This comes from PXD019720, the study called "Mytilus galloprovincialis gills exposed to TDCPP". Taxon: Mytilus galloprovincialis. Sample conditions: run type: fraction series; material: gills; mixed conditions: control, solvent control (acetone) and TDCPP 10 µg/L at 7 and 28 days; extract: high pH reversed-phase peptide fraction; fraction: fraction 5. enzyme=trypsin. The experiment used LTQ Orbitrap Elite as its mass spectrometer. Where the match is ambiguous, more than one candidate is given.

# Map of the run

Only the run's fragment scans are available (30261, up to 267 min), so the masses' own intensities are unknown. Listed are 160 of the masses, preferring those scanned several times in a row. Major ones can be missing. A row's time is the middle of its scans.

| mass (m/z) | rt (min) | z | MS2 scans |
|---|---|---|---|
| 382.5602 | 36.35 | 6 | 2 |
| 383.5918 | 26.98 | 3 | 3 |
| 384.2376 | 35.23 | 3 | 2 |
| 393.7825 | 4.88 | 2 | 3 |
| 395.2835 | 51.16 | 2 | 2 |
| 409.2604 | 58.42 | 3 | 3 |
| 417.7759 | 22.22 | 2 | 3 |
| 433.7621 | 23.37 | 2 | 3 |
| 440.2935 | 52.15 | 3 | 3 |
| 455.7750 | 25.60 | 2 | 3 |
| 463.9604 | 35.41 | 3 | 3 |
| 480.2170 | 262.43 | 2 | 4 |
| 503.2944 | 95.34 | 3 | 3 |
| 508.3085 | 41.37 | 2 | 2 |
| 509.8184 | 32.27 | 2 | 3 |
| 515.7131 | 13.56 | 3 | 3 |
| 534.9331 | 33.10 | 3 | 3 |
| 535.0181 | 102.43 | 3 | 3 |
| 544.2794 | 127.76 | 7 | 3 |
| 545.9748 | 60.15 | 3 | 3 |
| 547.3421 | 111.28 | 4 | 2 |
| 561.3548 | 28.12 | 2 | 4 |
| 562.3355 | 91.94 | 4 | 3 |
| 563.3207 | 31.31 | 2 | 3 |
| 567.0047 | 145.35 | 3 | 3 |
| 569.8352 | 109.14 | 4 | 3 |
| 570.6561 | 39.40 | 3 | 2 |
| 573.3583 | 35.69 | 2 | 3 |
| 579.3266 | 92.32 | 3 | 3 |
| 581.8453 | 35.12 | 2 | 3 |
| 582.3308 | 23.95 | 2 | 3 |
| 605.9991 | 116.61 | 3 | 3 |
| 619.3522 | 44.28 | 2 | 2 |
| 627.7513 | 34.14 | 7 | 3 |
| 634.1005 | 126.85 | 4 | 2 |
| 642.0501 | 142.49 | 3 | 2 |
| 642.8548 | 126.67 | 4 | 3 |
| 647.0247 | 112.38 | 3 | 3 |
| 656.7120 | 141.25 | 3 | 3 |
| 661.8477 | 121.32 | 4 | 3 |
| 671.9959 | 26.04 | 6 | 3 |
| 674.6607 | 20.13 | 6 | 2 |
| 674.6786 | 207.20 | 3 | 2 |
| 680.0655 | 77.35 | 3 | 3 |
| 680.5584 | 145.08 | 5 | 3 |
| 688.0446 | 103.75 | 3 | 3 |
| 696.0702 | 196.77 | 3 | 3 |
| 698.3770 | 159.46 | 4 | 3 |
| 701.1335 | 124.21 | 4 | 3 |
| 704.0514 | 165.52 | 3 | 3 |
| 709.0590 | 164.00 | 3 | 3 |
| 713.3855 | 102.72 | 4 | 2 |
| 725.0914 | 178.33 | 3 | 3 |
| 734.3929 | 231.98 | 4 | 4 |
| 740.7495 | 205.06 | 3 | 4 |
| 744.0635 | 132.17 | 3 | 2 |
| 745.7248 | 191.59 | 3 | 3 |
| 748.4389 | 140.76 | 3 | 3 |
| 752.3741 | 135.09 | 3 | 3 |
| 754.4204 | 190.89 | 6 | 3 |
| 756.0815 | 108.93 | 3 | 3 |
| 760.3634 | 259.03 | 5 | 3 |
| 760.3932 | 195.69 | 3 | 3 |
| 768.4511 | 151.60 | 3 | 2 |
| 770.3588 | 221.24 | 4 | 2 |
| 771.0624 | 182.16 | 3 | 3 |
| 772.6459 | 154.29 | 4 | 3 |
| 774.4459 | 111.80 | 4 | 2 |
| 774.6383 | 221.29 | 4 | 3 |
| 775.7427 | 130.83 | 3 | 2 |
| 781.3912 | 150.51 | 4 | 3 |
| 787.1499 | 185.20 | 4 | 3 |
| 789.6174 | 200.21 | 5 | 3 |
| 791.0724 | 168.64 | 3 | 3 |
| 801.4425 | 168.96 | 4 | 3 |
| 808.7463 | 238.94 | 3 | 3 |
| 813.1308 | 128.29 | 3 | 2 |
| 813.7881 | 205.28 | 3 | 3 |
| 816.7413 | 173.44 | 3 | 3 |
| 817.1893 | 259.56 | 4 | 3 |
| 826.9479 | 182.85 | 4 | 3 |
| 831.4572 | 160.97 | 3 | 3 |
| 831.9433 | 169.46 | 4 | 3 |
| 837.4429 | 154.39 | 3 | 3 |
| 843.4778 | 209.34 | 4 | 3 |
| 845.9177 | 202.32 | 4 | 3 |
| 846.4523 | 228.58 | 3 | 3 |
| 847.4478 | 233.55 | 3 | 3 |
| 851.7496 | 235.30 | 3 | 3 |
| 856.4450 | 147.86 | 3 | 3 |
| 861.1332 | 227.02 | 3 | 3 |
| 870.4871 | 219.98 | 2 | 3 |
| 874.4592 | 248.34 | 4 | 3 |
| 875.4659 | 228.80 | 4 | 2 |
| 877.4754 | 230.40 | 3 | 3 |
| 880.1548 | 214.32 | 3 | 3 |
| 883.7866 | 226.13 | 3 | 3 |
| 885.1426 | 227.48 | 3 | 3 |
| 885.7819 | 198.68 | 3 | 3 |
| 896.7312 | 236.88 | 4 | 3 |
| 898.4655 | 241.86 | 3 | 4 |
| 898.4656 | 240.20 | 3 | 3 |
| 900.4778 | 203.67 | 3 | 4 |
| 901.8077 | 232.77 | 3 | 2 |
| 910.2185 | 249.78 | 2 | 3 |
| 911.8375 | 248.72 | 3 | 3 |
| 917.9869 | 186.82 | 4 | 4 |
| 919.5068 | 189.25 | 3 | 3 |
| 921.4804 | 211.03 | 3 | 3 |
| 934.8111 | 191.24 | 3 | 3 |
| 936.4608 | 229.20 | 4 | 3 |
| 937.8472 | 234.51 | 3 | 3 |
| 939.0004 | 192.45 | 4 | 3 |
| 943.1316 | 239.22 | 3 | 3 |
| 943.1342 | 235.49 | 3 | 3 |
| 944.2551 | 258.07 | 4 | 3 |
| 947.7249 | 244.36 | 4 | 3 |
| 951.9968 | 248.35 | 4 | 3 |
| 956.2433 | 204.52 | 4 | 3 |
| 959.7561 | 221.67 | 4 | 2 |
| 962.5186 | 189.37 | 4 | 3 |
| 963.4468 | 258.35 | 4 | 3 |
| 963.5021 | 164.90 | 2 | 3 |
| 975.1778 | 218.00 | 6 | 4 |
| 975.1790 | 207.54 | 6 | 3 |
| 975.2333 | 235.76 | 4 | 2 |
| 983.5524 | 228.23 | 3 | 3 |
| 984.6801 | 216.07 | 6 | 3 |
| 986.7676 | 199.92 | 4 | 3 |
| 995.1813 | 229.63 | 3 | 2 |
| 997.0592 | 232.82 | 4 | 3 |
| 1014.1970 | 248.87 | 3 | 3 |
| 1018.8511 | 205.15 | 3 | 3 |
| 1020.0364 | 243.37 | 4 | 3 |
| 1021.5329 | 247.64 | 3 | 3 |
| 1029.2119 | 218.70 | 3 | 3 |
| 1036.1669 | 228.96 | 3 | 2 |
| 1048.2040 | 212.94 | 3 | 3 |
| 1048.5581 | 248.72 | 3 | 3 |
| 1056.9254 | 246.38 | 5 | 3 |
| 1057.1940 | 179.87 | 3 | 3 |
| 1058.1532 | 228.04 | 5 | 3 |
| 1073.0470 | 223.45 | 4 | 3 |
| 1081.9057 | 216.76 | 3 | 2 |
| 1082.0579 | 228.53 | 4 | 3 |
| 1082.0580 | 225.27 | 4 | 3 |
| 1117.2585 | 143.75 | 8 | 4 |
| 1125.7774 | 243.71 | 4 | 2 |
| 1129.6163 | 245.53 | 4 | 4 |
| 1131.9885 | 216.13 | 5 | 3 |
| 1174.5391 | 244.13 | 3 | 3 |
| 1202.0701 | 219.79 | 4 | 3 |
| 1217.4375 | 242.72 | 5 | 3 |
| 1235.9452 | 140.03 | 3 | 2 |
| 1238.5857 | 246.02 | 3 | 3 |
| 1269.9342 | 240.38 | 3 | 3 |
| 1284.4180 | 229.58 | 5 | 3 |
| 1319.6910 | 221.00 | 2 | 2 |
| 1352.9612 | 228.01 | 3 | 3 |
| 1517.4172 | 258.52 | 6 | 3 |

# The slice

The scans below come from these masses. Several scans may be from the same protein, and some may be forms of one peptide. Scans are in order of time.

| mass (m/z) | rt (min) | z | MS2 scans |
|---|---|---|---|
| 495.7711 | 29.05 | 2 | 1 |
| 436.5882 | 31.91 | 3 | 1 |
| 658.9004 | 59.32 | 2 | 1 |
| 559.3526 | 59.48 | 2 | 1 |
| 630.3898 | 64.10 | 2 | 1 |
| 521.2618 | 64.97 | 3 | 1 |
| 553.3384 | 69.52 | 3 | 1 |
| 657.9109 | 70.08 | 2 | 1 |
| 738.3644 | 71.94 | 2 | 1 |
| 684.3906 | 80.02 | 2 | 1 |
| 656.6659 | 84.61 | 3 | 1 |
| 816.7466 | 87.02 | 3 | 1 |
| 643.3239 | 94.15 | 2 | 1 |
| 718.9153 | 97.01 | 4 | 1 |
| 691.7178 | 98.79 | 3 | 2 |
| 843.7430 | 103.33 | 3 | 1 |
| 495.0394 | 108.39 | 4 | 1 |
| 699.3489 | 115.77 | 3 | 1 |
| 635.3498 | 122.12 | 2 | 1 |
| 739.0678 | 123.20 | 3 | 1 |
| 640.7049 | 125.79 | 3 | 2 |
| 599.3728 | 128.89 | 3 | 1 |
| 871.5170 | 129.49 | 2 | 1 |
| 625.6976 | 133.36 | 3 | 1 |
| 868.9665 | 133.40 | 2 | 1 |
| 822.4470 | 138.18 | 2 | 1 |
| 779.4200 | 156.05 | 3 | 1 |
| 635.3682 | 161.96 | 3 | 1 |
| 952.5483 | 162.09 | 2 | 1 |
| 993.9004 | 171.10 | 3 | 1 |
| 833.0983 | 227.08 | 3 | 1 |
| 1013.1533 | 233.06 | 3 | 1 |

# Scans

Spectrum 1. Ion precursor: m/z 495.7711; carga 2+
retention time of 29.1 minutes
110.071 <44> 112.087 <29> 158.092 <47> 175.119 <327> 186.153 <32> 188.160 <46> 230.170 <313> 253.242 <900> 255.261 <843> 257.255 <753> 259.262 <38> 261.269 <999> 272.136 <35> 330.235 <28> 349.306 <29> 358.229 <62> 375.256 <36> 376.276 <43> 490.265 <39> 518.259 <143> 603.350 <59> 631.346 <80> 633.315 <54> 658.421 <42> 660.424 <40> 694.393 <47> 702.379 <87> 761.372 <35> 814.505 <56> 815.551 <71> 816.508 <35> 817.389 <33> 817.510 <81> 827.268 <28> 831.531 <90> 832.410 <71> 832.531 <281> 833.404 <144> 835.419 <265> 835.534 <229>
Peak annotations: imm R-NH3 at 112.087, y1-NH3 at 158.092, y1 at 175.119, intact tag at 230.170, a2 at 330.235, b2 at 358.229, a3 at 490.265, b3 at 518.259, a4 at 603.350, b4 at 631.346, y5 at 633.315
ID: [+229.1629]-AGC[+57.0215]INAR (tentative, 40%)
Source protein: Ig-like domain-containing protein (MGAL_10B004812, A0A8B6F1Z2), if the peptide is right

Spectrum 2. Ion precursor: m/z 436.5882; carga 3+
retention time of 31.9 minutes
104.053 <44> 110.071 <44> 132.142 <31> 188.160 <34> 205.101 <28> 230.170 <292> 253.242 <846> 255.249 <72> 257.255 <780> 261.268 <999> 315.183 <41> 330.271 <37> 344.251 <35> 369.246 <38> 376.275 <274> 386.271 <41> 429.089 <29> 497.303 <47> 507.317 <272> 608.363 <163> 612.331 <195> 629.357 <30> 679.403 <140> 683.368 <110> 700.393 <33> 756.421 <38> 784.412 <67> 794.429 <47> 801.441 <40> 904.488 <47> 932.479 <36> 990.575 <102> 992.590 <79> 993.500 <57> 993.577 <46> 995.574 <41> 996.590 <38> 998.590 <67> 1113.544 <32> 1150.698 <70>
Peak annotations: imm M at 104.053, intact tag at 230.170, b3^2 at 315.183, y1 at 376.275, b1 at 386.271, b2-NH3 at 497.303, y2 at 507.317, y3 at 608.363, b3-NH3 at 612.331, b3 at 629.357, y4 at 679.403, b4-NH3 at 683.368, b4 at 700.393, b5-NH3 at 784.412, y5 at 794.429, b5 at 801.441, a6 at 904.488, b6 at 932.479
ID: [+229.1629]-RQDATMK[+229.1629] (firm, 99%)
Source protein: Translation initiation factor 4E (MGAL_10B077300, A0A8B6BYL3)

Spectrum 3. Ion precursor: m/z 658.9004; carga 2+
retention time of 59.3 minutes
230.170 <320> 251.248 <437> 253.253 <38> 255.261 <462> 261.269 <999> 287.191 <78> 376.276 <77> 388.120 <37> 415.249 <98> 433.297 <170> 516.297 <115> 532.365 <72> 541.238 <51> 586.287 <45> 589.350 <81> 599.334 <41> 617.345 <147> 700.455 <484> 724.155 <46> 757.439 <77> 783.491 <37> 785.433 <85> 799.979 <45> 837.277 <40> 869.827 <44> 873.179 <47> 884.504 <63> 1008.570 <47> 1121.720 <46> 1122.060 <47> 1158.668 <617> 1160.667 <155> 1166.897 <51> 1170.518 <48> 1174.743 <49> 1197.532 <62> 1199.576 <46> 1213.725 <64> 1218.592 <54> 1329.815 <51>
Peak annotations: intact tag at 230.170, b1 at 287.191, y1 at 376.276, b2 at 415.249, y2 at 433.297, b3 at 516.297, y3 at 532.365, a4 at 589.350, b4-H2O at 599.334, b4 at 617.345, y5 at 700.455, a6 at 757.439, y6-H2O at 783.491, b6 at 785.433, b7 at 884.504
ID: [+229.1629]-GQTTPAVGK[+229.1629] (firm, 99%)
Source protein: Translation initiation factor 4E (MGAL_10B077300, A0A8B6BYL3)

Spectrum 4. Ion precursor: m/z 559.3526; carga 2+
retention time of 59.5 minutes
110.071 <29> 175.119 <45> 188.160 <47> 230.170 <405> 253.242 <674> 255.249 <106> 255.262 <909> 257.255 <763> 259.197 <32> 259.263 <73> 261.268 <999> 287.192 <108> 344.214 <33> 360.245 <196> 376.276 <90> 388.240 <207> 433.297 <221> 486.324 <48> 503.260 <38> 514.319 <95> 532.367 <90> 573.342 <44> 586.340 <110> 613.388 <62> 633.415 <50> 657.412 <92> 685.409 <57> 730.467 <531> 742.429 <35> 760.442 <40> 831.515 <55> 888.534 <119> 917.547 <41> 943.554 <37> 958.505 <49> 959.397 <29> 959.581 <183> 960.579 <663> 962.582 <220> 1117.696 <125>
Peak annotations: intact tag at 230.170, a1 at 259.197, b1 at 287.192, a2 at 360.245, y1 at 376.276, b2 at 388.240, y2 at 433.297, y3 at 532.367, b4 at 586.340, y4 at 633.415, a5 at 657.412, b5 at 685.409, y5 at 730.467, b6 at 742.429, y6 at 831.515, precursor at 1117.696
ID: [+229.1629]-GTPTVGK[+229.1629] (firm, 99%)
Source protein: Translation initiation factor 4E (MGAL_10B077300, A0A8B6BYL3)

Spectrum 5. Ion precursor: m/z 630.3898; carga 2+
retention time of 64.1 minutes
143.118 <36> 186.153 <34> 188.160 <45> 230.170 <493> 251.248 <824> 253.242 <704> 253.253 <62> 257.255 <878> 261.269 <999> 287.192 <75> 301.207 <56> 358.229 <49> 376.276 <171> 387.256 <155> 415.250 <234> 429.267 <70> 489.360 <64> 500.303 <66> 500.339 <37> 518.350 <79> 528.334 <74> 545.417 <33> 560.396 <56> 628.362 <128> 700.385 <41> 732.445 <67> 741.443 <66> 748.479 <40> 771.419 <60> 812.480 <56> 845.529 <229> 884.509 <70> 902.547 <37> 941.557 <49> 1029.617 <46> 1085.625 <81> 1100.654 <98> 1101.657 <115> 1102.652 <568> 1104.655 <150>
Peak annotations: intact tag at 230.170, b1 at 287.192, y1 at 376.276, a2 at 387.256, b2 at 415.250, y2 at 489.360, y3 at 560.396, b5 at 700.385, y5 at 748.479, b6 at 771.419, y6 at 845.529, b7 at 884.509
ID: [+229.1629]-GQPSTALK[+229.1629] (firm, 98%)
Source protein: Translation initiation factor 4E (MGAL_10B077300, A0A8B6BYL3)

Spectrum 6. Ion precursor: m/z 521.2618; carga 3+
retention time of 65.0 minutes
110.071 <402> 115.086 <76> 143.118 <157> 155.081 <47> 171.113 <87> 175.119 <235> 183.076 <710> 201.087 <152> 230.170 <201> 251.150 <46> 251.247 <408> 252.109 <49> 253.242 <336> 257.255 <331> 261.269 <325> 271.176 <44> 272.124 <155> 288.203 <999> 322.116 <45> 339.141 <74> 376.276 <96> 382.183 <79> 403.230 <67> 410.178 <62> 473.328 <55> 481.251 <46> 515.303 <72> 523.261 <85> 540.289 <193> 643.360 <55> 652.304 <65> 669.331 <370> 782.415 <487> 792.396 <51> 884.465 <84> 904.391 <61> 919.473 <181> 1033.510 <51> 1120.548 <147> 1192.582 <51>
Peak annotations: imm H at 110.071, AV-CO internal at 143.118, AV internal at 171.113, y1 at 175.119, b2-H2O at 183.076, b2 at 201.087, HL internal at 251.150, NH internal at 252.109, y2-NH3 at 271.176, b3 at 272.124, y2 at 288.203, SNH internal at 339.141, y3 at 403.230, ASNH internal at 410.178, y4-NH3 at 523.261, y4 at 540.289, y5-NH3 at 652.304, y5 at 669.331, y6 at 782.415, y7 at 919.473, y8 at 1033.510, y9 at 1120.548
ID: [+42.0106]-SAAVASNHLEHDIR (firm, 99%)
Source protein: EF-hand domain-containing protein (MGAL_10B048345, A0A8B6EG16)

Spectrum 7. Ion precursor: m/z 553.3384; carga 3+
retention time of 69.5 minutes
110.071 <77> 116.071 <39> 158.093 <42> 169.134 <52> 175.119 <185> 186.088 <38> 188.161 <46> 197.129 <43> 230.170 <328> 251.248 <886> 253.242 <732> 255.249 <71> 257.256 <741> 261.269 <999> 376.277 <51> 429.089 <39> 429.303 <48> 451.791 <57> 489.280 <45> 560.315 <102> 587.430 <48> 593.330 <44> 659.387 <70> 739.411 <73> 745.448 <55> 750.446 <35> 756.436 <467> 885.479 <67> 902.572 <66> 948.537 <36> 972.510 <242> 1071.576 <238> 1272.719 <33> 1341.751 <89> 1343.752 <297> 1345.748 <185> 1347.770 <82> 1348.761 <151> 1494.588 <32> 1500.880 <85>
Peak annotations: y1-NH3 at 158.093, y1 at 175.119, intact tag at 230.170, b4^2 at 451.791, y4 at 489.280, y5 at 560.315, b1 at 587.430, y6 at 659.387, y7-NH3 at 739.411, y7 at 756.436, y8 at 885.479, b4 at 902.572, y9 at 972.510, y10 at 1071.576
ID: [+229.1629]-K[+229.1629]VSEPVANSLR (firm, 99%)
Source protein: Triosephosphate isomerase (MGAL_10B024853, A0A8B6BTY3)

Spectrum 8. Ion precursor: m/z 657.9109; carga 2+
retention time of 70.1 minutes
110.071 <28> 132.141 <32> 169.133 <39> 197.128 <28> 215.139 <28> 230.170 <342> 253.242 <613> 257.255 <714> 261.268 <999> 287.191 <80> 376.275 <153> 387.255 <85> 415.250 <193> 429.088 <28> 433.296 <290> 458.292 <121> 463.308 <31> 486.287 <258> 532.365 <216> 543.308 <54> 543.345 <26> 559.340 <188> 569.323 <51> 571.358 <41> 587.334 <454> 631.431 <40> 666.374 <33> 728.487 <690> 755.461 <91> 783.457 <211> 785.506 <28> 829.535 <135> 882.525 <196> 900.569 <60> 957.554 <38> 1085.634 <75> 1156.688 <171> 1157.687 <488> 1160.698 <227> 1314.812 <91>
Peak annotations: PV-CO internal at 169.133, PV internal at 197.128, intact tag at 230.170, b1 at 287.191, y1 at 376.275, a2 at 387.255, b2 at 415.250, y2 at 433.296, a3 at 458.292, b3 at 486.287, y3 at 532.365, a4 at 559.340, b4-H2O at 569.323, b4 at 587.334, y4 at 631.431, b5-H2O at 666.374, y5 at 728.487, a6 at 755.461, b6 at 783.457, y6 at 829.535, b7 at 882.525, y7 at 900.569, precursor at 1314.812
ID: [+229.1629]-GQATPVVGK[+229.1629] (firm, 99%)
Source protein: Translation initiation factor 4E (MGAL_10B077300, A0A8B6BYL3)

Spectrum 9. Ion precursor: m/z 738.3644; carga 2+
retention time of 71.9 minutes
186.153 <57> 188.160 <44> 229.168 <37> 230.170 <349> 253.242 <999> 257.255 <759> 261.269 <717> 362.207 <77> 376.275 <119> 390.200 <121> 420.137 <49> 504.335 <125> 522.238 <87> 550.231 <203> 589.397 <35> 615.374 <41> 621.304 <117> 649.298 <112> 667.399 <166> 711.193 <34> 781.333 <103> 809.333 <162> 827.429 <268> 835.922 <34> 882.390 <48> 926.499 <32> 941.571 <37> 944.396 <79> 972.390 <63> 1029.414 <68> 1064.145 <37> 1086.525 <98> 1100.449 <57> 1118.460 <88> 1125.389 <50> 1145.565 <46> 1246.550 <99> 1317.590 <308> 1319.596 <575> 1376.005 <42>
Peak annotations: intact tag at 230.170, a1 at 362.207, y1 at 376.275, b1 at 390.200, C[+57.0215]VC[+57.0215] internal at 420.137, y3 at 504.335, a2 at 522.238, b2 at 550.231, a3 at 621.304, b3 at 649.298, y4 at 667.399, a4 at 781.333, b4 at 809.333, y5 at 827.429, y6 at 926.499, a5 at 944.396, b5 at 972.390, b6 at 1029.414, y7 at 1086.525, b7 at 1100.449
ID: [+229.1629]-C[+57.0215]C[+57.0215]VC[+57.0215]YGAK[+229.1629] (firm, 99%)
Source protein: Fibrillin 1 (MGAL_10B036187, A0A8B6GUZ8)

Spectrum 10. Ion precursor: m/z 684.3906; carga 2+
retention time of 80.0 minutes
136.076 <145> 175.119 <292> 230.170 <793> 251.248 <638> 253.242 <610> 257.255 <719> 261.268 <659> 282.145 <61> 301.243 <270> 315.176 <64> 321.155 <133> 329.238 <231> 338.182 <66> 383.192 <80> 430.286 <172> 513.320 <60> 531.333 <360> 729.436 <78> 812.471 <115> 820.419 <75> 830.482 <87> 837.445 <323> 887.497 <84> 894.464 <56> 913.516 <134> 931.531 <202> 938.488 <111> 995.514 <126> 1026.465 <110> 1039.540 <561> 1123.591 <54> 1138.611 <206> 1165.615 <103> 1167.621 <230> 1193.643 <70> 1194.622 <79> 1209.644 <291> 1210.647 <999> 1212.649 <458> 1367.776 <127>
Peak annotations: imm Y at 136.076, y1 at 175.119, intact tag at 230.170, a1 at 301.243, y2-NH3 at 321.155, b1 at 329.238, y2 at 338.182, b2 at 430.286, b3-H2O at 513.320, b3 at 531.333, b5 at 729.436, b6-H2O at 812.471, y7-NH3 at 820.419, b6 at 830.482, y7 at 837.445, b7-H2O at 913.516, b7 at 931.531, y8 at 938.488, y9 at 1039.540, precursor at 1367.776
ID: [+229.1629]-VTTPTTTVYR (firm, 99%)
Source protein: threonine--tRNA ligase (MGAL_10B042601, A0A8B6C556)

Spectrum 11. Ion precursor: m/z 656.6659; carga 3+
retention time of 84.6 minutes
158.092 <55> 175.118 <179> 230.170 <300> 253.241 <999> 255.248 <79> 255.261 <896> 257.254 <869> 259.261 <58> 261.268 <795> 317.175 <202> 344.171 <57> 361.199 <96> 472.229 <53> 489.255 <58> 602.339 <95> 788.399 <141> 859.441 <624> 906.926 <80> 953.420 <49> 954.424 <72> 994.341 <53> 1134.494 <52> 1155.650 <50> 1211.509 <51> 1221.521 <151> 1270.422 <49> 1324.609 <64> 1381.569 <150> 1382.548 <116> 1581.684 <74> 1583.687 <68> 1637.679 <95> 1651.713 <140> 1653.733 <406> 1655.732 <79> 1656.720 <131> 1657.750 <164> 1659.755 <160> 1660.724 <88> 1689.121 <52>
Peak annotations: y1-NH3 at 158.092, y1 at 175.118, intact tag at 230.170, y2-NH3 at 344.171, y2 at 361.199, y3-NH3 at 472.229, y3 at 489.255, y4 at 602.339, y6 at 788.399, y7 at 859.441, y9 at 1134.494, y10 at 1221.521, y11 at 1381.569
ID: [+229.1629]-K[+229.1629]C[+57.0215]SC[+57.0215]DAGELQWR (firm, 99%)
Source protein: Fibrillin 1 (MGAL_10B036187, A0A8B6GUZ8)

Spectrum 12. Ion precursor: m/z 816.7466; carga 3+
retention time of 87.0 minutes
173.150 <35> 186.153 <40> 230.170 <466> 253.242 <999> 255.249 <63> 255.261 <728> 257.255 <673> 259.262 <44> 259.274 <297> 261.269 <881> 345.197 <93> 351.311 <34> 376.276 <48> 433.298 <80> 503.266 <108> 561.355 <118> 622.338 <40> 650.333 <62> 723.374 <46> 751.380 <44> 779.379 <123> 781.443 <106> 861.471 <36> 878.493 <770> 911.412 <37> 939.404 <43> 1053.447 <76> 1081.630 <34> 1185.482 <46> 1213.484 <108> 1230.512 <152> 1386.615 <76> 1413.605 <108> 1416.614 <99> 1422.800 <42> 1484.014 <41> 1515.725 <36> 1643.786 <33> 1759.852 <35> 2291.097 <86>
Peak annotations: intact tag at 230.170, b1 at 345.197, y1 at 376.276, y2 at 433.298, b3 at 503.266, y3 at 561.355, a4 at 622.338, b4 at 650.333, a5 at 751.380, b5 at 779.379, y5 at 781.443, y6-NH3 at 861.471, y6 at 878.493, a6 at 911.412, b6 at 939.404, b7 at 1053.447, a8 at 1185.482, b8 at 1213.484
ID: [+229.1629]-DGTFEC[+57.0215]NC[+57.0215]K[+229.1629]PGYQGK[+229.1629] (firm, 99%)
Source protein: Fibrillin 1 (MGAL_10B036187, A0A8B6GUZ8)

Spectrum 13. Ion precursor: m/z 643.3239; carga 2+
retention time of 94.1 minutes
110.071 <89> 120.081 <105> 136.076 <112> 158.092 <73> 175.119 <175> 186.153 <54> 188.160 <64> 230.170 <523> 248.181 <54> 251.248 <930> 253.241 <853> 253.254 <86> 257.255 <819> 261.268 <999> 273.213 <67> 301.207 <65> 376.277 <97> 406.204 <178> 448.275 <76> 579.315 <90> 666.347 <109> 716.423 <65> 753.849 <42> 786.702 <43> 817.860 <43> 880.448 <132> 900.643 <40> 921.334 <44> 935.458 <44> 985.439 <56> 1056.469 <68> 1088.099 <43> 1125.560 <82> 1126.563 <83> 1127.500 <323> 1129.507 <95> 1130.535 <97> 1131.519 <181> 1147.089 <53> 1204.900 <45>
Peak annotations: imm F at 120.081, y1-NH3 at 158.092, y1 at 175.119, intact tag at 230.170, a1 at 273.213, b1 at 301.207, y4 at 406.204, b2 at 448.275, b3 at 579.315, b4 at 666.347, b6 at 880.448, y9 at 985.439
ID: [+229.1629]-AFMSVDSSGR (firm, 99%)
Source protein: EF-hand domain-containing protein (MGAL_10B021726, A0A8B6FAA7)

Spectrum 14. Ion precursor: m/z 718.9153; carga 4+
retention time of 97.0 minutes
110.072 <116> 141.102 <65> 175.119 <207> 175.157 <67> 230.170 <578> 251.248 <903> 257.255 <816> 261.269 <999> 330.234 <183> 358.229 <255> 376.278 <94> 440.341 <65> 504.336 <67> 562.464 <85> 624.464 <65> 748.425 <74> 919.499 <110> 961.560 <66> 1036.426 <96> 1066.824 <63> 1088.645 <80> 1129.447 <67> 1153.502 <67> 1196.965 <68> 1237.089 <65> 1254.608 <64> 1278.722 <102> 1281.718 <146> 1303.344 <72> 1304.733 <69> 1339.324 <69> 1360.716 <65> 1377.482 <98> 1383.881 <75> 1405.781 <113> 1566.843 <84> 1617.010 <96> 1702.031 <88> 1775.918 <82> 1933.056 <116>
Peak annotations: y1 at 175.119, intact tag at 230.170, a1 at 330.234, b1 at 358.229, y9 at 1304.733, y10 at 1405.781, y15 at 1933.056
ID: [+229.1629]-QPQK[+229.1629]PDTTLTDTTDK[+229.1629]QVLR (good, 90%)
Source protein: Endoplasmic reticulum lectin 1 (MGAL_10B013964, A0A8B6CU69)

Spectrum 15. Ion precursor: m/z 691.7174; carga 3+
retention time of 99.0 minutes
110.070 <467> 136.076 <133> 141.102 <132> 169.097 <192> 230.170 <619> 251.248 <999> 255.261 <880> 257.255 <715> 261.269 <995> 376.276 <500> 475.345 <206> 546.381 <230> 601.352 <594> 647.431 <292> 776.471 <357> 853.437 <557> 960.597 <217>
Peak annotations: imm H at 110.070, imm Y at 136.076, PA-CO internal at 141.102, PA internal at 169.097, intact tag at 230.170, y1 at 376.276, y2 at 475.345, y3 at 546.381, b4 at 601.352, y4 at 647.431, y5 at 776.471, b6 at 853.437, y7 at 960.597
ID: [+229.1629]-QVSGHDYPAIETAVK[+229.1629] (firm, 99%)
Source protein: threonine--tRNA ligase (MGAL_10B042601, A0A8B6C556)

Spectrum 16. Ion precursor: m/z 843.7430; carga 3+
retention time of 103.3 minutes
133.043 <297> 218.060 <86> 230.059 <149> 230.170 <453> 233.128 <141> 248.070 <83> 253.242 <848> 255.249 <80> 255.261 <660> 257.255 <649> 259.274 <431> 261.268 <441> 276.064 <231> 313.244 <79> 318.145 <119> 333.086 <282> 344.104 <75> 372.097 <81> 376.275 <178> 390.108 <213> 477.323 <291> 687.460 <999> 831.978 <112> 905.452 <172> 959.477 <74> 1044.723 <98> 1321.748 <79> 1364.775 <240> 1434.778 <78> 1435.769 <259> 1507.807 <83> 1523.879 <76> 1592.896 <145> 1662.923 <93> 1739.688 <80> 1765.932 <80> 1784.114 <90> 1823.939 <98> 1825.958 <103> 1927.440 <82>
Peak annotations: a1 at 133.043, intact tag at 230.170, a2 at 248.070, b2 at 276.064, GPY internal at 318.145, b3 at 333.086, b4-H2O at 372.097, y1 at 376.275, b4 at 390.108, y2 at 477.323, y4 at 687.460, y10^2 at 831.978, y5 at 1044.723, y7 at 1364.775
ID: C[+57.0215]DGGC[+57.0215]GPYANLC[+57.0215]C[+57.0215]K[+229.1629]PITK[+229.1629] (firm, 99%)
Source protein: Fibrillin 1 (MGAL_10B036187, A0A8B6GUZ8)

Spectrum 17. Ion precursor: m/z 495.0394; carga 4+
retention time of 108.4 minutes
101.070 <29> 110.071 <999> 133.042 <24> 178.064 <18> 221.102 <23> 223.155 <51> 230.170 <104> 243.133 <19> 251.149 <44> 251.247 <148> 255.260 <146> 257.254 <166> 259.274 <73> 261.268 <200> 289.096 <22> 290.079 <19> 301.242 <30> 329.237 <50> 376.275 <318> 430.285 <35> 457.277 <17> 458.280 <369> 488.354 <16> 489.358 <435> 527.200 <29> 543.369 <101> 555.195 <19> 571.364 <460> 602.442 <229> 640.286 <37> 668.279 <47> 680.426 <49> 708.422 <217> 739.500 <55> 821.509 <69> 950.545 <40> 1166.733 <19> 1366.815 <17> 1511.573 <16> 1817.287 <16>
Peak annotations: imm Q at 101.070, imm H at 110.071, imm C(cam) at 133.042, LH-CO internal at 223.155, intact tag at 230.170, EL internal at 243.133, LH internal at 251.149, C[+57.0215]Q internal at 289.096, EC[+57.0215] internal at 290.079, a1 at 301.242, b1 at 329.237, y1 at 376.275, a2 at 430.285, b2 at 458.280, y2 at 489.358, a3 at 543.369, EC[+57.0215]QH internal at 555.195, b3 at 571.364, y3 at 602.442, a4 at 680.426, b4 at 708.422, y4 at 739.500, b5 at 821.509, b6 at 950.545
ID: [+229.1629]-VELHIEC[+57.0215]QHLIK[+229.1629] (firm, 99%)
Source protein: Copine-3 (MGAL_10B054994, A0A8B6HA48)

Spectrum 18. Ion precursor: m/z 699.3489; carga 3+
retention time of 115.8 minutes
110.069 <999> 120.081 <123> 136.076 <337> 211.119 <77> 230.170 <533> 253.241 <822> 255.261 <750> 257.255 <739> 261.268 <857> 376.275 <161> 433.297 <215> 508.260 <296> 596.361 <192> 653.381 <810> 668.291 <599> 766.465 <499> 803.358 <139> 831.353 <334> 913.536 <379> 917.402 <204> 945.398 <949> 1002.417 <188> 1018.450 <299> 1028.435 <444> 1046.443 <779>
Peak annotations: imm H at 110.069, imm F at 120.081, imm Y at 136.076, intact tag at 230.170, y1 at 376.275, y2 at 433.297, b2 at 508.260, y3 at 596.361, y4 at 653.381, b3 at 668.291, y5 at 766.465, a4 at 803.358, b4 at 831.353, y6 at 913.536, a5 at 917.402, b5 at 945.398, a6 at 1018.450, b6-H2O at 1028.435, b6 at 1046.443
ID: [+229.1629]-YDC[+57.0215]YNTHFIGYGK[+229.1629] (firm, 99%)
Source protein: Fibrillin 1 (MGAL_10B036187, A0A8B6GUZ8)

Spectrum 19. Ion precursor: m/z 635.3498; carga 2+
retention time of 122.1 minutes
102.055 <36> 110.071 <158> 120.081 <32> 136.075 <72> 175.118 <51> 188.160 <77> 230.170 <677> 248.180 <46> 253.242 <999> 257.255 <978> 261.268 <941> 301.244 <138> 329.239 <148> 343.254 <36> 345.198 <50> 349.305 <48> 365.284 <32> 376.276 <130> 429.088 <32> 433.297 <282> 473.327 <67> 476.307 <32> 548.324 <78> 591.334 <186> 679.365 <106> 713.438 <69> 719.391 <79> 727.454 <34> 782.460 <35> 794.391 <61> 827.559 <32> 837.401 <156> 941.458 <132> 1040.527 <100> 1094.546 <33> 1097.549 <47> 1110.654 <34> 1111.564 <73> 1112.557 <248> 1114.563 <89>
Peak annotations: imm F at 120.081, intact tag at 230.170, a1 at 301.244, b1 at 329.239, y1 at 376.276, y2 at 433.297, b2 at 476.307, y3 at 548.324, b3 at 591.334, y4 at 679.365, y5 at 794.391, b5 at 837.401, y6 at 941.458
ID: [+229.1629]-VFDMN[+0.9840]GK[+229.1629] (firm, 99%)
Source protein: Fibrillin 1 (MGAL_10B036187, A0A8B6GUZ8)

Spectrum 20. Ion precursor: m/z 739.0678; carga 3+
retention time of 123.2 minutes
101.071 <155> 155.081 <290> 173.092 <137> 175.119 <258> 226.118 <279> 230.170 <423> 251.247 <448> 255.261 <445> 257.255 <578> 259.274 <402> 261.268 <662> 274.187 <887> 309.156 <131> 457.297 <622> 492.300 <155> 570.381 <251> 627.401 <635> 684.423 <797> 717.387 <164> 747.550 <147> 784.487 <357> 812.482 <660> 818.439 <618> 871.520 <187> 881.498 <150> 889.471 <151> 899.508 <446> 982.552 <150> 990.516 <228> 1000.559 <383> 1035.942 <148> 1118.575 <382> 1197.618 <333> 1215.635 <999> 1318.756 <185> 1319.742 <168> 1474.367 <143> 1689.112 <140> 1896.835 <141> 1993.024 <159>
Peak annotations: imm Q at 101.071, PG internal at 155.081, AT internal at 173.092, y1 at 175.119, PGA internal at 226.118, intact tag at 230.170, y2 at 274.187, b2 at 457.297, b3 at 570.381, b4 at 627.401, b5 at 684.423, y7 at 717.387, a6 at 784.487, b6 at 812.482, y8 at 818.439, a7 at 871.520, b7-H2O at 881.498, y9 at 889.471, b7 at 899.508, b8-H2O at 982.552, y10 at 990.516, b8 at 1000.559, y12 at 1118.575, y13-H2O at 1197.618, y13 at 1215.635
ID: [+229.1629]-LNLGGQSTPGATATATVGDVR (firm, 99%)
Source protein: Fibrillin 1 (MGAL_10B036187, A0A8B6GUZ8)

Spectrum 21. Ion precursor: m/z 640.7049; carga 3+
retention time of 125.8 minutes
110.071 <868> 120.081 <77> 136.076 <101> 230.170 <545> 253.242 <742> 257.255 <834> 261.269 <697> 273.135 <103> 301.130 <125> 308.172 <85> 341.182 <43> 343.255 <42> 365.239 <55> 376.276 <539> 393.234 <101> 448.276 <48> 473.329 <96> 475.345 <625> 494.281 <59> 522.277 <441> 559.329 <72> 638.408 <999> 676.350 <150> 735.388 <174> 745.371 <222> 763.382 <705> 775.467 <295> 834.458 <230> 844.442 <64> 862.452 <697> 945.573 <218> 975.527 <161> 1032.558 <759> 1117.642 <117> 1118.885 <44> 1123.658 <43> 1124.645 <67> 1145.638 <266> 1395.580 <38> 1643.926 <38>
Peak annotations: imm H at 110.071, imm Y at 136.076, intact tag at 230.170, HY-CO internal at 273.135, HY internal at 301.130, GLH internal at 308.172, PGSV internal at 341.182, a1 at 365.239, y1 at 376.276, b1 at 393.234, y2 at 475.345, a2 at 494.281, b2 at 522.277, y3 at 638.408, b4 at 676.350, a5 at 735.388, b5-H2O at 745.371, b5 at 763.382, y4 at 775.467, a6 at 834.458, b6-H2O at 844.442, b6 at 862.452, y6 at 945.573, b7 at 975.527, b8 at 1032.558, a9 at 1117.642, b9 at 1145.638
ID: [+229.1629]-YEPGSVIGLHYVK[+229.1629] (fair, 75%)

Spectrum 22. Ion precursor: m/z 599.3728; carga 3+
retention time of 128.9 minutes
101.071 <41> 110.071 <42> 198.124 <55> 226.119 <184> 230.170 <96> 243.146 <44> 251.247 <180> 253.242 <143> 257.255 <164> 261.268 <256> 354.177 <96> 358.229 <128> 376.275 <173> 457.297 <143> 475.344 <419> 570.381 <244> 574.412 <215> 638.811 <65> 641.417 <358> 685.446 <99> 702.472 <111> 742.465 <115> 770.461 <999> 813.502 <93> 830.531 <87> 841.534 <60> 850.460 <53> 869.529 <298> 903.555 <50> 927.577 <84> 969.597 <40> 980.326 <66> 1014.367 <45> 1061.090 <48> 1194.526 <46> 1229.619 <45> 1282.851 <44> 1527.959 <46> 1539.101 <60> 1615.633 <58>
Peak annotations: imm Q at 101.071, PQ-CO internal at 198.124, PQ internal at 226.119, intact tag at 230.170, PQQ internal at 354.177, b1 at 358.229, y1 at 376.275, b2 at 457.297, y2 at 475.344, b3 at 570.381, y3 at 574.412, b4 at 641.417, y4-NH3 at 685.446, y4 at 702.472, a5 at 742.465, b5 at 770.461, y5-NH3 at 813.502, y5 at 830.531, a6 at 841.534, b6 at 869.529, y6 at 927.577
ID: [+229.1629]-QVLAEVPQQVVK[+229.1629] (firm, 99%)
Source protein: Copine-3 (MGAL_10B054994, A0A8B6HA48)

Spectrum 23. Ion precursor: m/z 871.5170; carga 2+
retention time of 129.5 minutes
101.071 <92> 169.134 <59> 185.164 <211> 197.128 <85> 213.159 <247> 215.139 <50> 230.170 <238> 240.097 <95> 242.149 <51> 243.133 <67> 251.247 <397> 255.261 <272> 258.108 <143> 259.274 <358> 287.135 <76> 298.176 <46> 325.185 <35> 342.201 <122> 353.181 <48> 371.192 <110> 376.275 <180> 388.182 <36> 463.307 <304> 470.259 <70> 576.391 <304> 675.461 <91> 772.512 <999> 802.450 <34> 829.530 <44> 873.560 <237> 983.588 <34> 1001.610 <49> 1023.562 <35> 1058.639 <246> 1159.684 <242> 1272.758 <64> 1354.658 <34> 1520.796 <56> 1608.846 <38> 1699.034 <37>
Peak annotations: imm Q at 101.071, PV-CO internal at 169.134, a2 at 185.164, PV internal at 197.128, b2 at 213.159, LT internal at 215.139, intact tag at 230.170, EQ-H2O internal at 240.097, QL internal at 242.149, LE internal at 243.133, EQ internal at 258.108, TGQ internal at 287.135, TPV internal at 298.176, b3 at 342.201, LEQ-H2O internal at 353.181, LEQ internal at 371.192, y1 at 376.275, TGQT internal at 388.182, y2 at 463.307, b4 at 470.259, y3 at 576.391, y4 at 675.461, y5 at 772.512, y6 at 873.560, y7 at 1001.610, y8 at 1058.639, y9 at 1159.684
ID: VLEQLTGQTPVLSK[+229.1629] (firm, 99%)
Source protein: Large subunit ribosomal protein L11e (MGAL_10B041348, A0A8B6DFD0)

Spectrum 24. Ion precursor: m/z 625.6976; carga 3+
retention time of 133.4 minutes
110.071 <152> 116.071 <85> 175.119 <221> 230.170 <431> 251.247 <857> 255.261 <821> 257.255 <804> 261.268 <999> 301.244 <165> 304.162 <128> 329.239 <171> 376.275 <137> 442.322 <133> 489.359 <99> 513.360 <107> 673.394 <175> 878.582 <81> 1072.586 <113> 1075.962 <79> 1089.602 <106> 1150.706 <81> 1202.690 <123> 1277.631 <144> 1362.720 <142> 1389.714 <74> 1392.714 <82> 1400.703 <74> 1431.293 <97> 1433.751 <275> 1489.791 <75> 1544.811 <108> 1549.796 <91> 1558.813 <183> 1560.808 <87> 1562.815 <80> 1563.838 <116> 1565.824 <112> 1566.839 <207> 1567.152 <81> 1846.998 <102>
Peak annotations: y1 at 175.119, intact tag at 230.170, a1 at 301.244, y2 at 304.162, b1 at 329.239, b2 at 442.322, b3 at 513.360, b4 at 673.394, y7-NH3 at 1072.586, y7 at 1089.602, y8 at 1202.690, y9 at 1362.720, y10 at 1433.751
ID: [+229.1629]-VIAC[+57.0215]IGEK[+229.1629]IEER (firm, 99%)
Source protein: Triosephosphate isomerase (MGAL_10B024853, A0A8B6BTY3)

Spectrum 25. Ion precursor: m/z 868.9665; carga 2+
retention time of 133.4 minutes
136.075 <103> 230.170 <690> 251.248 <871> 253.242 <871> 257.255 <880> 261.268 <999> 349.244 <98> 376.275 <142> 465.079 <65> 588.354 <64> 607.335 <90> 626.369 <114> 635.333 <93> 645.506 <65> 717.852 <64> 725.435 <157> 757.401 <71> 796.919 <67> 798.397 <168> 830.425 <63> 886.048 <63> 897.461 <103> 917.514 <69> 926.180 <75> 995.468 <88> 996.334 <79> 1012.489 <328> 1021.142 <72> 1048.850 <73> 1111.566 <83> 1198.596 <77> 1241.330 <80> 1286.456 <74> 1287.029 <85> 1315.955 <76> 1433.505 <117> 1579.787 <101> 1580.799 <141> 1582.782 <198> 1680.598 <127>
Peak annotations: imm Y at 136.075, intact tag at 230.170, a1 at 349.244, y1 at 376.275, a4 at 607.335, y3 at 626.369, b4 at 635.333, y4 at 725.435, b5 at 798.397, b6 at 897.461, b7-NH3 at 995.468, b7 at 1012.489, b8 at 1111.566, b9 at 1198.596
ID: [+229.1629]-FGNSYVDVSYK[+229.1629] (firm, 99%)
Source protein: Fibrillin 1 (MGAL_10B036187, A0A8B6GUZ8)

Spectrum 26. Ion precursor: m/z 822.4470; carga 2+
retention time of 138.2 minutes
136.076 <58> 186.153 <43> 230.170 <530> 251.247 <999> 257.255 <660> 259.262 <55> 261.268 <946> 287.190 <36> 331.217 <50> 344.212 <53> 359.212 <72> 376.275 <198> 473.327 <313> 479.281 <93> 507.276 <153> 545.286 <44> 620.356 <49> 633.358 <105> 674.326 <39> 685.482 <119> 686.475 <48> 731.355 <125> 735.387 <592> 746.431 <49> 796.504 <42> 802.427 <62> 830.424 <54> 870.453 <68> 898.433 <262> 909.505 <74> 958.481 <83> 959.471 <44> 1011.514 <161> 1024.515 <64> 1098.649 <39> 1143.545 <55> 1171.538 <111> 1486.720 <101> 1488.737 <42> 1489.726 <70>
Peak annotations: imm Y at 136.076, intact tag at 230.170, b1 at 287.190, b2 at 344.212, y1 at 376.275, y2 at 473.327, a3 at 479.281, b3 at 507.276, b4 at 620.356, y3 at 633.358, b5 at 735.387, y5 at 909.505
ID: [+229.1629]-GGYIDYLC[+57.0215]PK[+229.1629] (firm, 99%)
Source protein: Uncharacterized protein (MGAL_10B005902, A0A8B6GYD3)

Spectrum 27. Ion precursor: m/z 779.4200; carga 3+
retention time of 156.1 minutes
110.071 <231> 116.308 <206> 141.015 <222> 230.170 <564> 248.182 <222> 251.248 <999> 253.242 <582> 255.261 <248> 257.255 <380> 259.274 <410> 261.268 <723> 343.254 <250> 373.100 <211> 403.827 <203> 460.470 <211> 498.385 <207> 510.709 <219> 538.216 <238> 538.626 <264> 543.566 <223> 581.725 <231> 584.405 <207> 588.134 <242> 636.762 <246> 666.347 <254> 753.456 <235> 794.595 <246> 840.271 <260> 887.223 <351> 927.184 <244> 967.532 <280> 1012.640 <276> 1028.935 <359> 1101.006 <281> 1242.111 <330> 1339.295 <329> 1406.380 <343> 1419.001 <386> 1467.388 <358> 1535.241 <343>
Peak annotations: -
ID: no reliable match

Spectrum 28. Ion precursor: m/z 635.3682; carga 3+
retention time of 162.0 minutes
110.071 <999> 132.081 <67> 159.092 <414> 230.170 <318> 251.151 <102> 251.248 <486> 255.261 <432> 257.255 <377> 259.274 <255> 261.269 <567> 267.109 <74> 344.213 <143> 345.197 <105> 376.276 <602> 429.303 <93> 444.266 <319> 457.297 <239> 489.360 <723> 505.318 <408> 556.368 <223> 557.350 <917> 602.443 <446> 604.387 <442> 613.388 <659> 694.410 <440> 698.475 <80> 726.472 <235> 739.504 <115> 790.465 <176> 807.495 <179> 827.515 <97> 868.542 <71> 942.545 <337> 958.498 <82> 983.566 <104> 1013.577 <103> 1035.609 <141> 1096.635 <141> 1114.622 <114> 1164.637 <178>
Peak annotations: imm W at 159.092, intact tag at 230.170, b1 at 344.213, y1 at 376.276, a2 at 429.303, b2 at 457.297, y2 at 505.318, b3 at 556.368, y3 at 604.387, b4 at 613.388, a5 at 698.475, b5 at 726.472, y4 at 790.465, b6 at 827.515, b7 at 942.545, b8 at 1013.577, b9 at 1114.622
ID: [+229.1629]-NIVGLTDATWVEK[+229.1629] (firm, 99%)
Source protein: Fibrillin 1 (MGAL_10B036187, A0A8B6GUZ8)

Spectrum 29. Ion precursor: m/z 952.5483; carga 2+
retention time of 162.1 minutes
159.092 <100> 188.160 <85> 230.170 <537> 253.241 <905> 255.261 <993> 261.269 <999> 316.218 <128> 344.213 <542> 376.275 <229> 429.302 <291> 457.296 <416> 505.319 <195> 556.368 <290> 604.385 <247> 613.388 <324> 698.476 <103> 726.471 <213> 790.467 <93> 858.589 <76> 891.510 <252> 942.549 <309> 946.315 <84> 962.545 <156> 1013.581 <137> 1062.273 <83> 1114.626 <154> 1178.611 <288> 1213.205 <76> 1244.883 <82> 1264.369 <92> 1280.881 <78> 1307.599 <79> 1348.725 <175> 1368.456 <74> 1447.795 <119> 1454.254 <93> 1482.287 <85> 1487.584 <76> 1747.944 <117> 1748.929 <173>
Same neutral mass as scan 28, in a different charge state and at about the same time. Shared peaks include scan 28's b5, b7, b8, b9, y1, y2, y3 and y4.
Peak annotations: imm W at 159.092, intact tag at 230.170, a1 at 316.218, b1 at 344.213, y1 at 376.275, a2 at 429.302, b2 at 457.296, y2 at 505.319, b3 at 556.368, y3 at 604.385, b4 at 613.388, a5 at 698.476, b5 at 726.471, y4 at 790.467, y5 at 891.510, b7 at 942.549, y6 at 962.545, b8 at 1013.581, b9 at 1114.626, y8 at 1178.611, y10 at 1348.725, y11 at 1447.795
ID: [+229.1629]-NIVGLTDATWVEK[+229.1629] (firm, 99%)
Source protein: Fibrillin 1 (MGAL_10B036187, A0A8B6GUZ8)

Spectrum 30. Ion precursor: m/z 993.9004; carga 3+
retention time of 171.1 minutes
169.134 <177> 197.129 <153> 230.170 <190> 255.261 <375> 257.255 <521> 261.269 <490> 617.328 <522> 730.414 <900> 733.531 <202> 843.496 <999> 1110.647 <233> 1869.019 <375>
Peak annotations: PV-CO internal at 169.134, PV internal at 197.129, intact tag at 230.170, b3 at 617.328, b4 at 730.414, y2 at 733.531, b5 at 843.496, b8 at 1110.647
ID: [+229.1629]-QC[+57.0215]VIIPVAPVYDAYAEEVK[+229.1629]K[+229.1629] (good, 90%)
Source protein: threonine--tRNA ligase (MGAL_10B042601, A0A8B6C556)

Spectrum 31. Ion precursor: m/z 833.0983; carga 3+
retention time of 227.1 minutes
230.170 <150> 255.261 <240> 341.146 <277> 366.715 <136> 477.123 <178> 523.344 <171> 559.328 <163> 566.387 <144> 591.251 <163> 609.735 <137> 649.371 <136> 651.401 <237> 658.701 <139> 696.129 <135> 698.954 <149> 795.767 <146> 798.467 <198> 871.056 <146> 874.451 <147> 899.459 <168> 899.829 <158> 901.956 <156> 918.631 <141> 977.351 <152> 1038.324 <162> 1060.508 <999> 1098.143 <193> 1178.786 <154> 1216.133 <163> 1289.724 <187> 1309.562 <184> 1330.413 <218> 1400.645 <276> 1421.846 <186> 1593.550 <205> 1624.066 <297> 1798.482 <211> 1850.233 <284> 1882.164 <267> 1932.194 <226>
Peak annotations: intact tag at 230.170, DPAG internal at 341.146, y2 at 523.344, b3 at 559.328, y3 at 651.401, y4 at 798.467, b5 at 874.451, b7 at 1060.508, b11 at 1400.645
ID: [+229.1629]-IDTWEADPAGDIWFQFK[+229.1629] (good, 90%)
Source protein: Contactin associated protein-like 2 (MGAL_10B003110, A0A8B6G025)

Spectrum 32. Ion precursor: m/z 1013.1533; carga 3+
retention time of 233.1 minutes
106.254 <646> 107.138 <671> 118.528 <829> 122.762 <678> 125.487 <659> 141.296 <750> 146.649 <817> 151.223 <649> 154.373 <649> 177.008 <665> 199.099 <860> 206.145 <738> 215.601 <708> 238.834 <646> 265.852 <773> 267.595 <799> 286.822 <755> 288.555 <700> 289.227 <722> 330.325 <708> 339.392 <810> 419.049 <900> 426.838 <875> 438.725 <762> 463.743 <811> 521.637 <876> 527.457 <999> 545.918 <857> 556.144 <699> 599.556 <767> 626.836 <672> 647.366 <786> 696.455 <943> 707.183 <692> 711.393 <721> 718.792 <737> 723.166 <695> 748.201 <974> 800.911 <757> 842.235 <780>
Peak annotations: -
ID: no confident match

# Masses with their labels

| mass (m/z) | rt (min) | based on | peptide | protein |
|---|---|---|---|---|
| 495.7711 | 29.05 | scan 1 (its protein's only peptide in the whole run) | [+229.1629]-AGC[+57.0215]INAR (only a guess) | Ig-like domain-containing protein (A0A8B6F1Z2), if the peptide is right (rests on one peptide) |
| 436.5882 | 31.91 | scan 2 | [+229.1629]-RQDATMK[+229.1629] | Translation initiation factor 4E (A0A8B6BYL3) |
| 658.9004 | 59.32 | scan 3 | [+229.1629]-GQTTPAVGK[+229.1629] | Translation initiation factor 4E (A0A8B6BYL3) |
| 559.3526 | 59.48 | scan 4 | [+229.1629]-GTPTVGK[+229.1629] | Translation initiation factor 4E (A0A8B6BYL3) |
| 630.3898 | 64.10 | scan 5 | [+229.1629]-GQPSTALK[+229.1629] | Translation initiation factor 4E (A0A8B6BYL3) |
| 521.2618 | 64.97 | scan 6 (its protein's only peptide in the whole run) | [+42.0106]-SAAVASNHLEHDIR | EF-hand domain-containing protein (A0A8B6EG16) (rests on one peptide) |
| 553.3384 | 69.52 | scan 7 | [+229.1629]-K[+229.1629]VSEPVANSLR | Triosephosphate isomerase (A0A8B6BTY3) |
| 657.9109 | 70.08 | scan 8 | [+229.1629]-GQATPVVGK[+229.1629] | Translation initiation factor 4E (A0A8B6BYL3) |
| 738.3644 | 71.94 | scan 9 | [+229.1629]-C[+57.0215]C[+57.0215]VC[+57.0215]YGAK[+229.1629] | Fibrillin 1 (A0A8B6GUZ8) |
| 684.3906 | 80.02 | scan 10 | [+229.1629]-VTTPTTTVYR | threonine--tRNA ligase (A0A8B6C556) |
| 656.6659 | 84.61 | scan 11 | [+229.1629]-K[+229.1629]C[+57.0215]SC[+57.0215]DAGELQWR | Fibrillin 1 (A0A8B6GUZ8) |
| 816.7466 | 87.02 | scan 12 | [+229.1629]-DGTFEC[+57.0215]NC[+57.0215]K[+229.1629]PGYQGK[+229.1629] | Fibrillin 1 (A0A8B6GUZ8) |
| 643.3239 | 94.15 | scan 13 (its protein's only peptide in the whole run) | [+229.1629]-AFMSVDSSGR | EF-hand domain-containing protein (A0A8B6FAA7) (rests on one peptide) |
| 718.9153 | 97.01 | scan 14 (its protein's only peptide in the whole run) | [+229.1629]-QPQK[+229.1629]PDTTLTDTTDK[+229.1629]QVLR | Endoplasmic reticulum lectin 1 (A0A8B6CU69) (rests on one peptide) |
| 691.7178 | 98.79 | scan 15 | [+229.1629]-QVSGHDYPAIETAVK[+229.1629] | threonine--tRNA ligase (A0A8B6C556) |
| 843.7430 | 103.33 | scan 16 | C[+57.0215]DGGC[+57.0215]GPYANLC[+57.0215]C[+57.0215]K[+229.1629]PITK[+229.1629] | Fibrillin 1 (A0A8B6GUZ8) |
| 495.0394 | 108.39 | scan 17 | [+229.1629]-VELHIEC[+57.0215]QHLIK[+229.1629] | Copine-3 (A0A8B6HA48) |
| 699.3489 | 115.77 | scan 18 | [+229.1629]-YDC[+57.0215]YNTHFIGYGK[+229.1629] | Fibrillin 1 (A0A8B6GUZ8) |
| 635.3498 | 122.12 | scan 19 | [+229.1629]-VFDMN[+0.9840]GK[+229.1629] | Fibrillin 1 (A0A8B6GUZ8) |
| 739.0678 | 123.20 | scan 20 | [+229.1629]-LNLGGQSTPGATATATVGDVR | Fibrillin 1 (A0A8B6GUZ8) |
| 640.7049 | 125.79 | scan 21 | [+229.1629]-YEPGSVIGLHYVK[+229.1629] (uncertain) | - |
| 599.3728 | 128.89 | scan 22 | [+229.1629]-QVLAEVPQQVVK[+229.1629] | Copine-3 (A0A8B6HA48) |
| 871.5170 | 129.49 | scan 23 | VLEQLTGQTPVLSK[+229.1629] | Large subunit ribosomal protein L11e (A0A8B6DFD0) |
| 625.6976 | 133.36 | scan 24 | [+229.1629]-VIAC[+57.0215]IGEK[+229.1629]IEER | Triosephosphate isomerase (A0A8B6BTY3) |
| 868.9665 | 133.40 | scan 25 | [+229.1629]-FGNSYVDVSYK[+229.1629] | Fibrillin 1 (A0A8B6GUZ8) |
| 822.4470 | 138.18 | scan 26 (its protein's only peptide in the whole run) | [+229.1629]-GGYIDYLC[+57.0215]PK[+229.1629] | Uncharacterized protein (A0A8B6GYD3) (rests on one peptide) |
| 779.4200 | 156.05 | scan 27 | unassigned | - |
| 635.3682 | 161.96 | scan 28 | [+229.1629]-NIVGLTDATWVEK[+229.1629] | Fibrillin 1 (A0A8B6GUZ8) |
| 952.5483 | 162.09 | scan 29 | [+229.1629]-NIVGLTDATWVEK[+229.1629] | Fibrillin 1 (A0A8B6GUZ8) |
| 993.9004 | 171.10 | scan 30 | [+229.1629]-QC[+57.0215]VIIPVAPVYDAYAEEVK[+229.1629]K[+229.1629] | threonine--tRNA ligase (A0A8B6C556) |
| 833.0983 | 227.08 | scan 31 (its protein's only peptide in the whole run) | [+229.1629]-IDTWEADPAGDIWFQFK[+229.1629] | Contactin associated protein-like 2 (A0A8B6G025) (rests on one peptide) |
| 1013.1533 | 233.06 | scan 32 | unassigned | - |

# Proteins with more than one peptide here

- Scans 2, 3, 4, 5 and 8: 5 peptides of Translation initiation factor 4E (MGAL_10B077300, A0A8B6BYL3). These scans cover residues 56-64, 80-88, 152-159, 176-182 and 858-864 of its 903 residues.
- Scans 7 and 24: 2 peptides of Triosephosphate isomerase (MGAL_10B024853, A0A8B6BTY3). These scans cover residues 124-135 and 198-208 of its 251 residues.
- Scans 9, 11, 12, 16, 18, 19, 20, 25, 28 and 29: 9 peptides of Fibrillin 1 (MGAL_10B036187, A0A8B6GUZ8). These scans cover residues 127-147, 245-257, 301-312, 375-389, 547-559, 666-676, 711-717, 1028-1035 and 1320-1337 of its 1369 residues.
- Scans 10, 15 and 30: 3 peptides of threonine--tRNA ligase (MGAL_10B042601, A0A8B6C556). These scans cover residues 199-213, 250-259 and 626-645 of its 728 residues.
- Scans 17 and 22: 2 peptides of Copine-3 (MGAL_10B054994, A0A8B6HA48). These scans cover residues 13-24 and 520-531 of its 545 residues.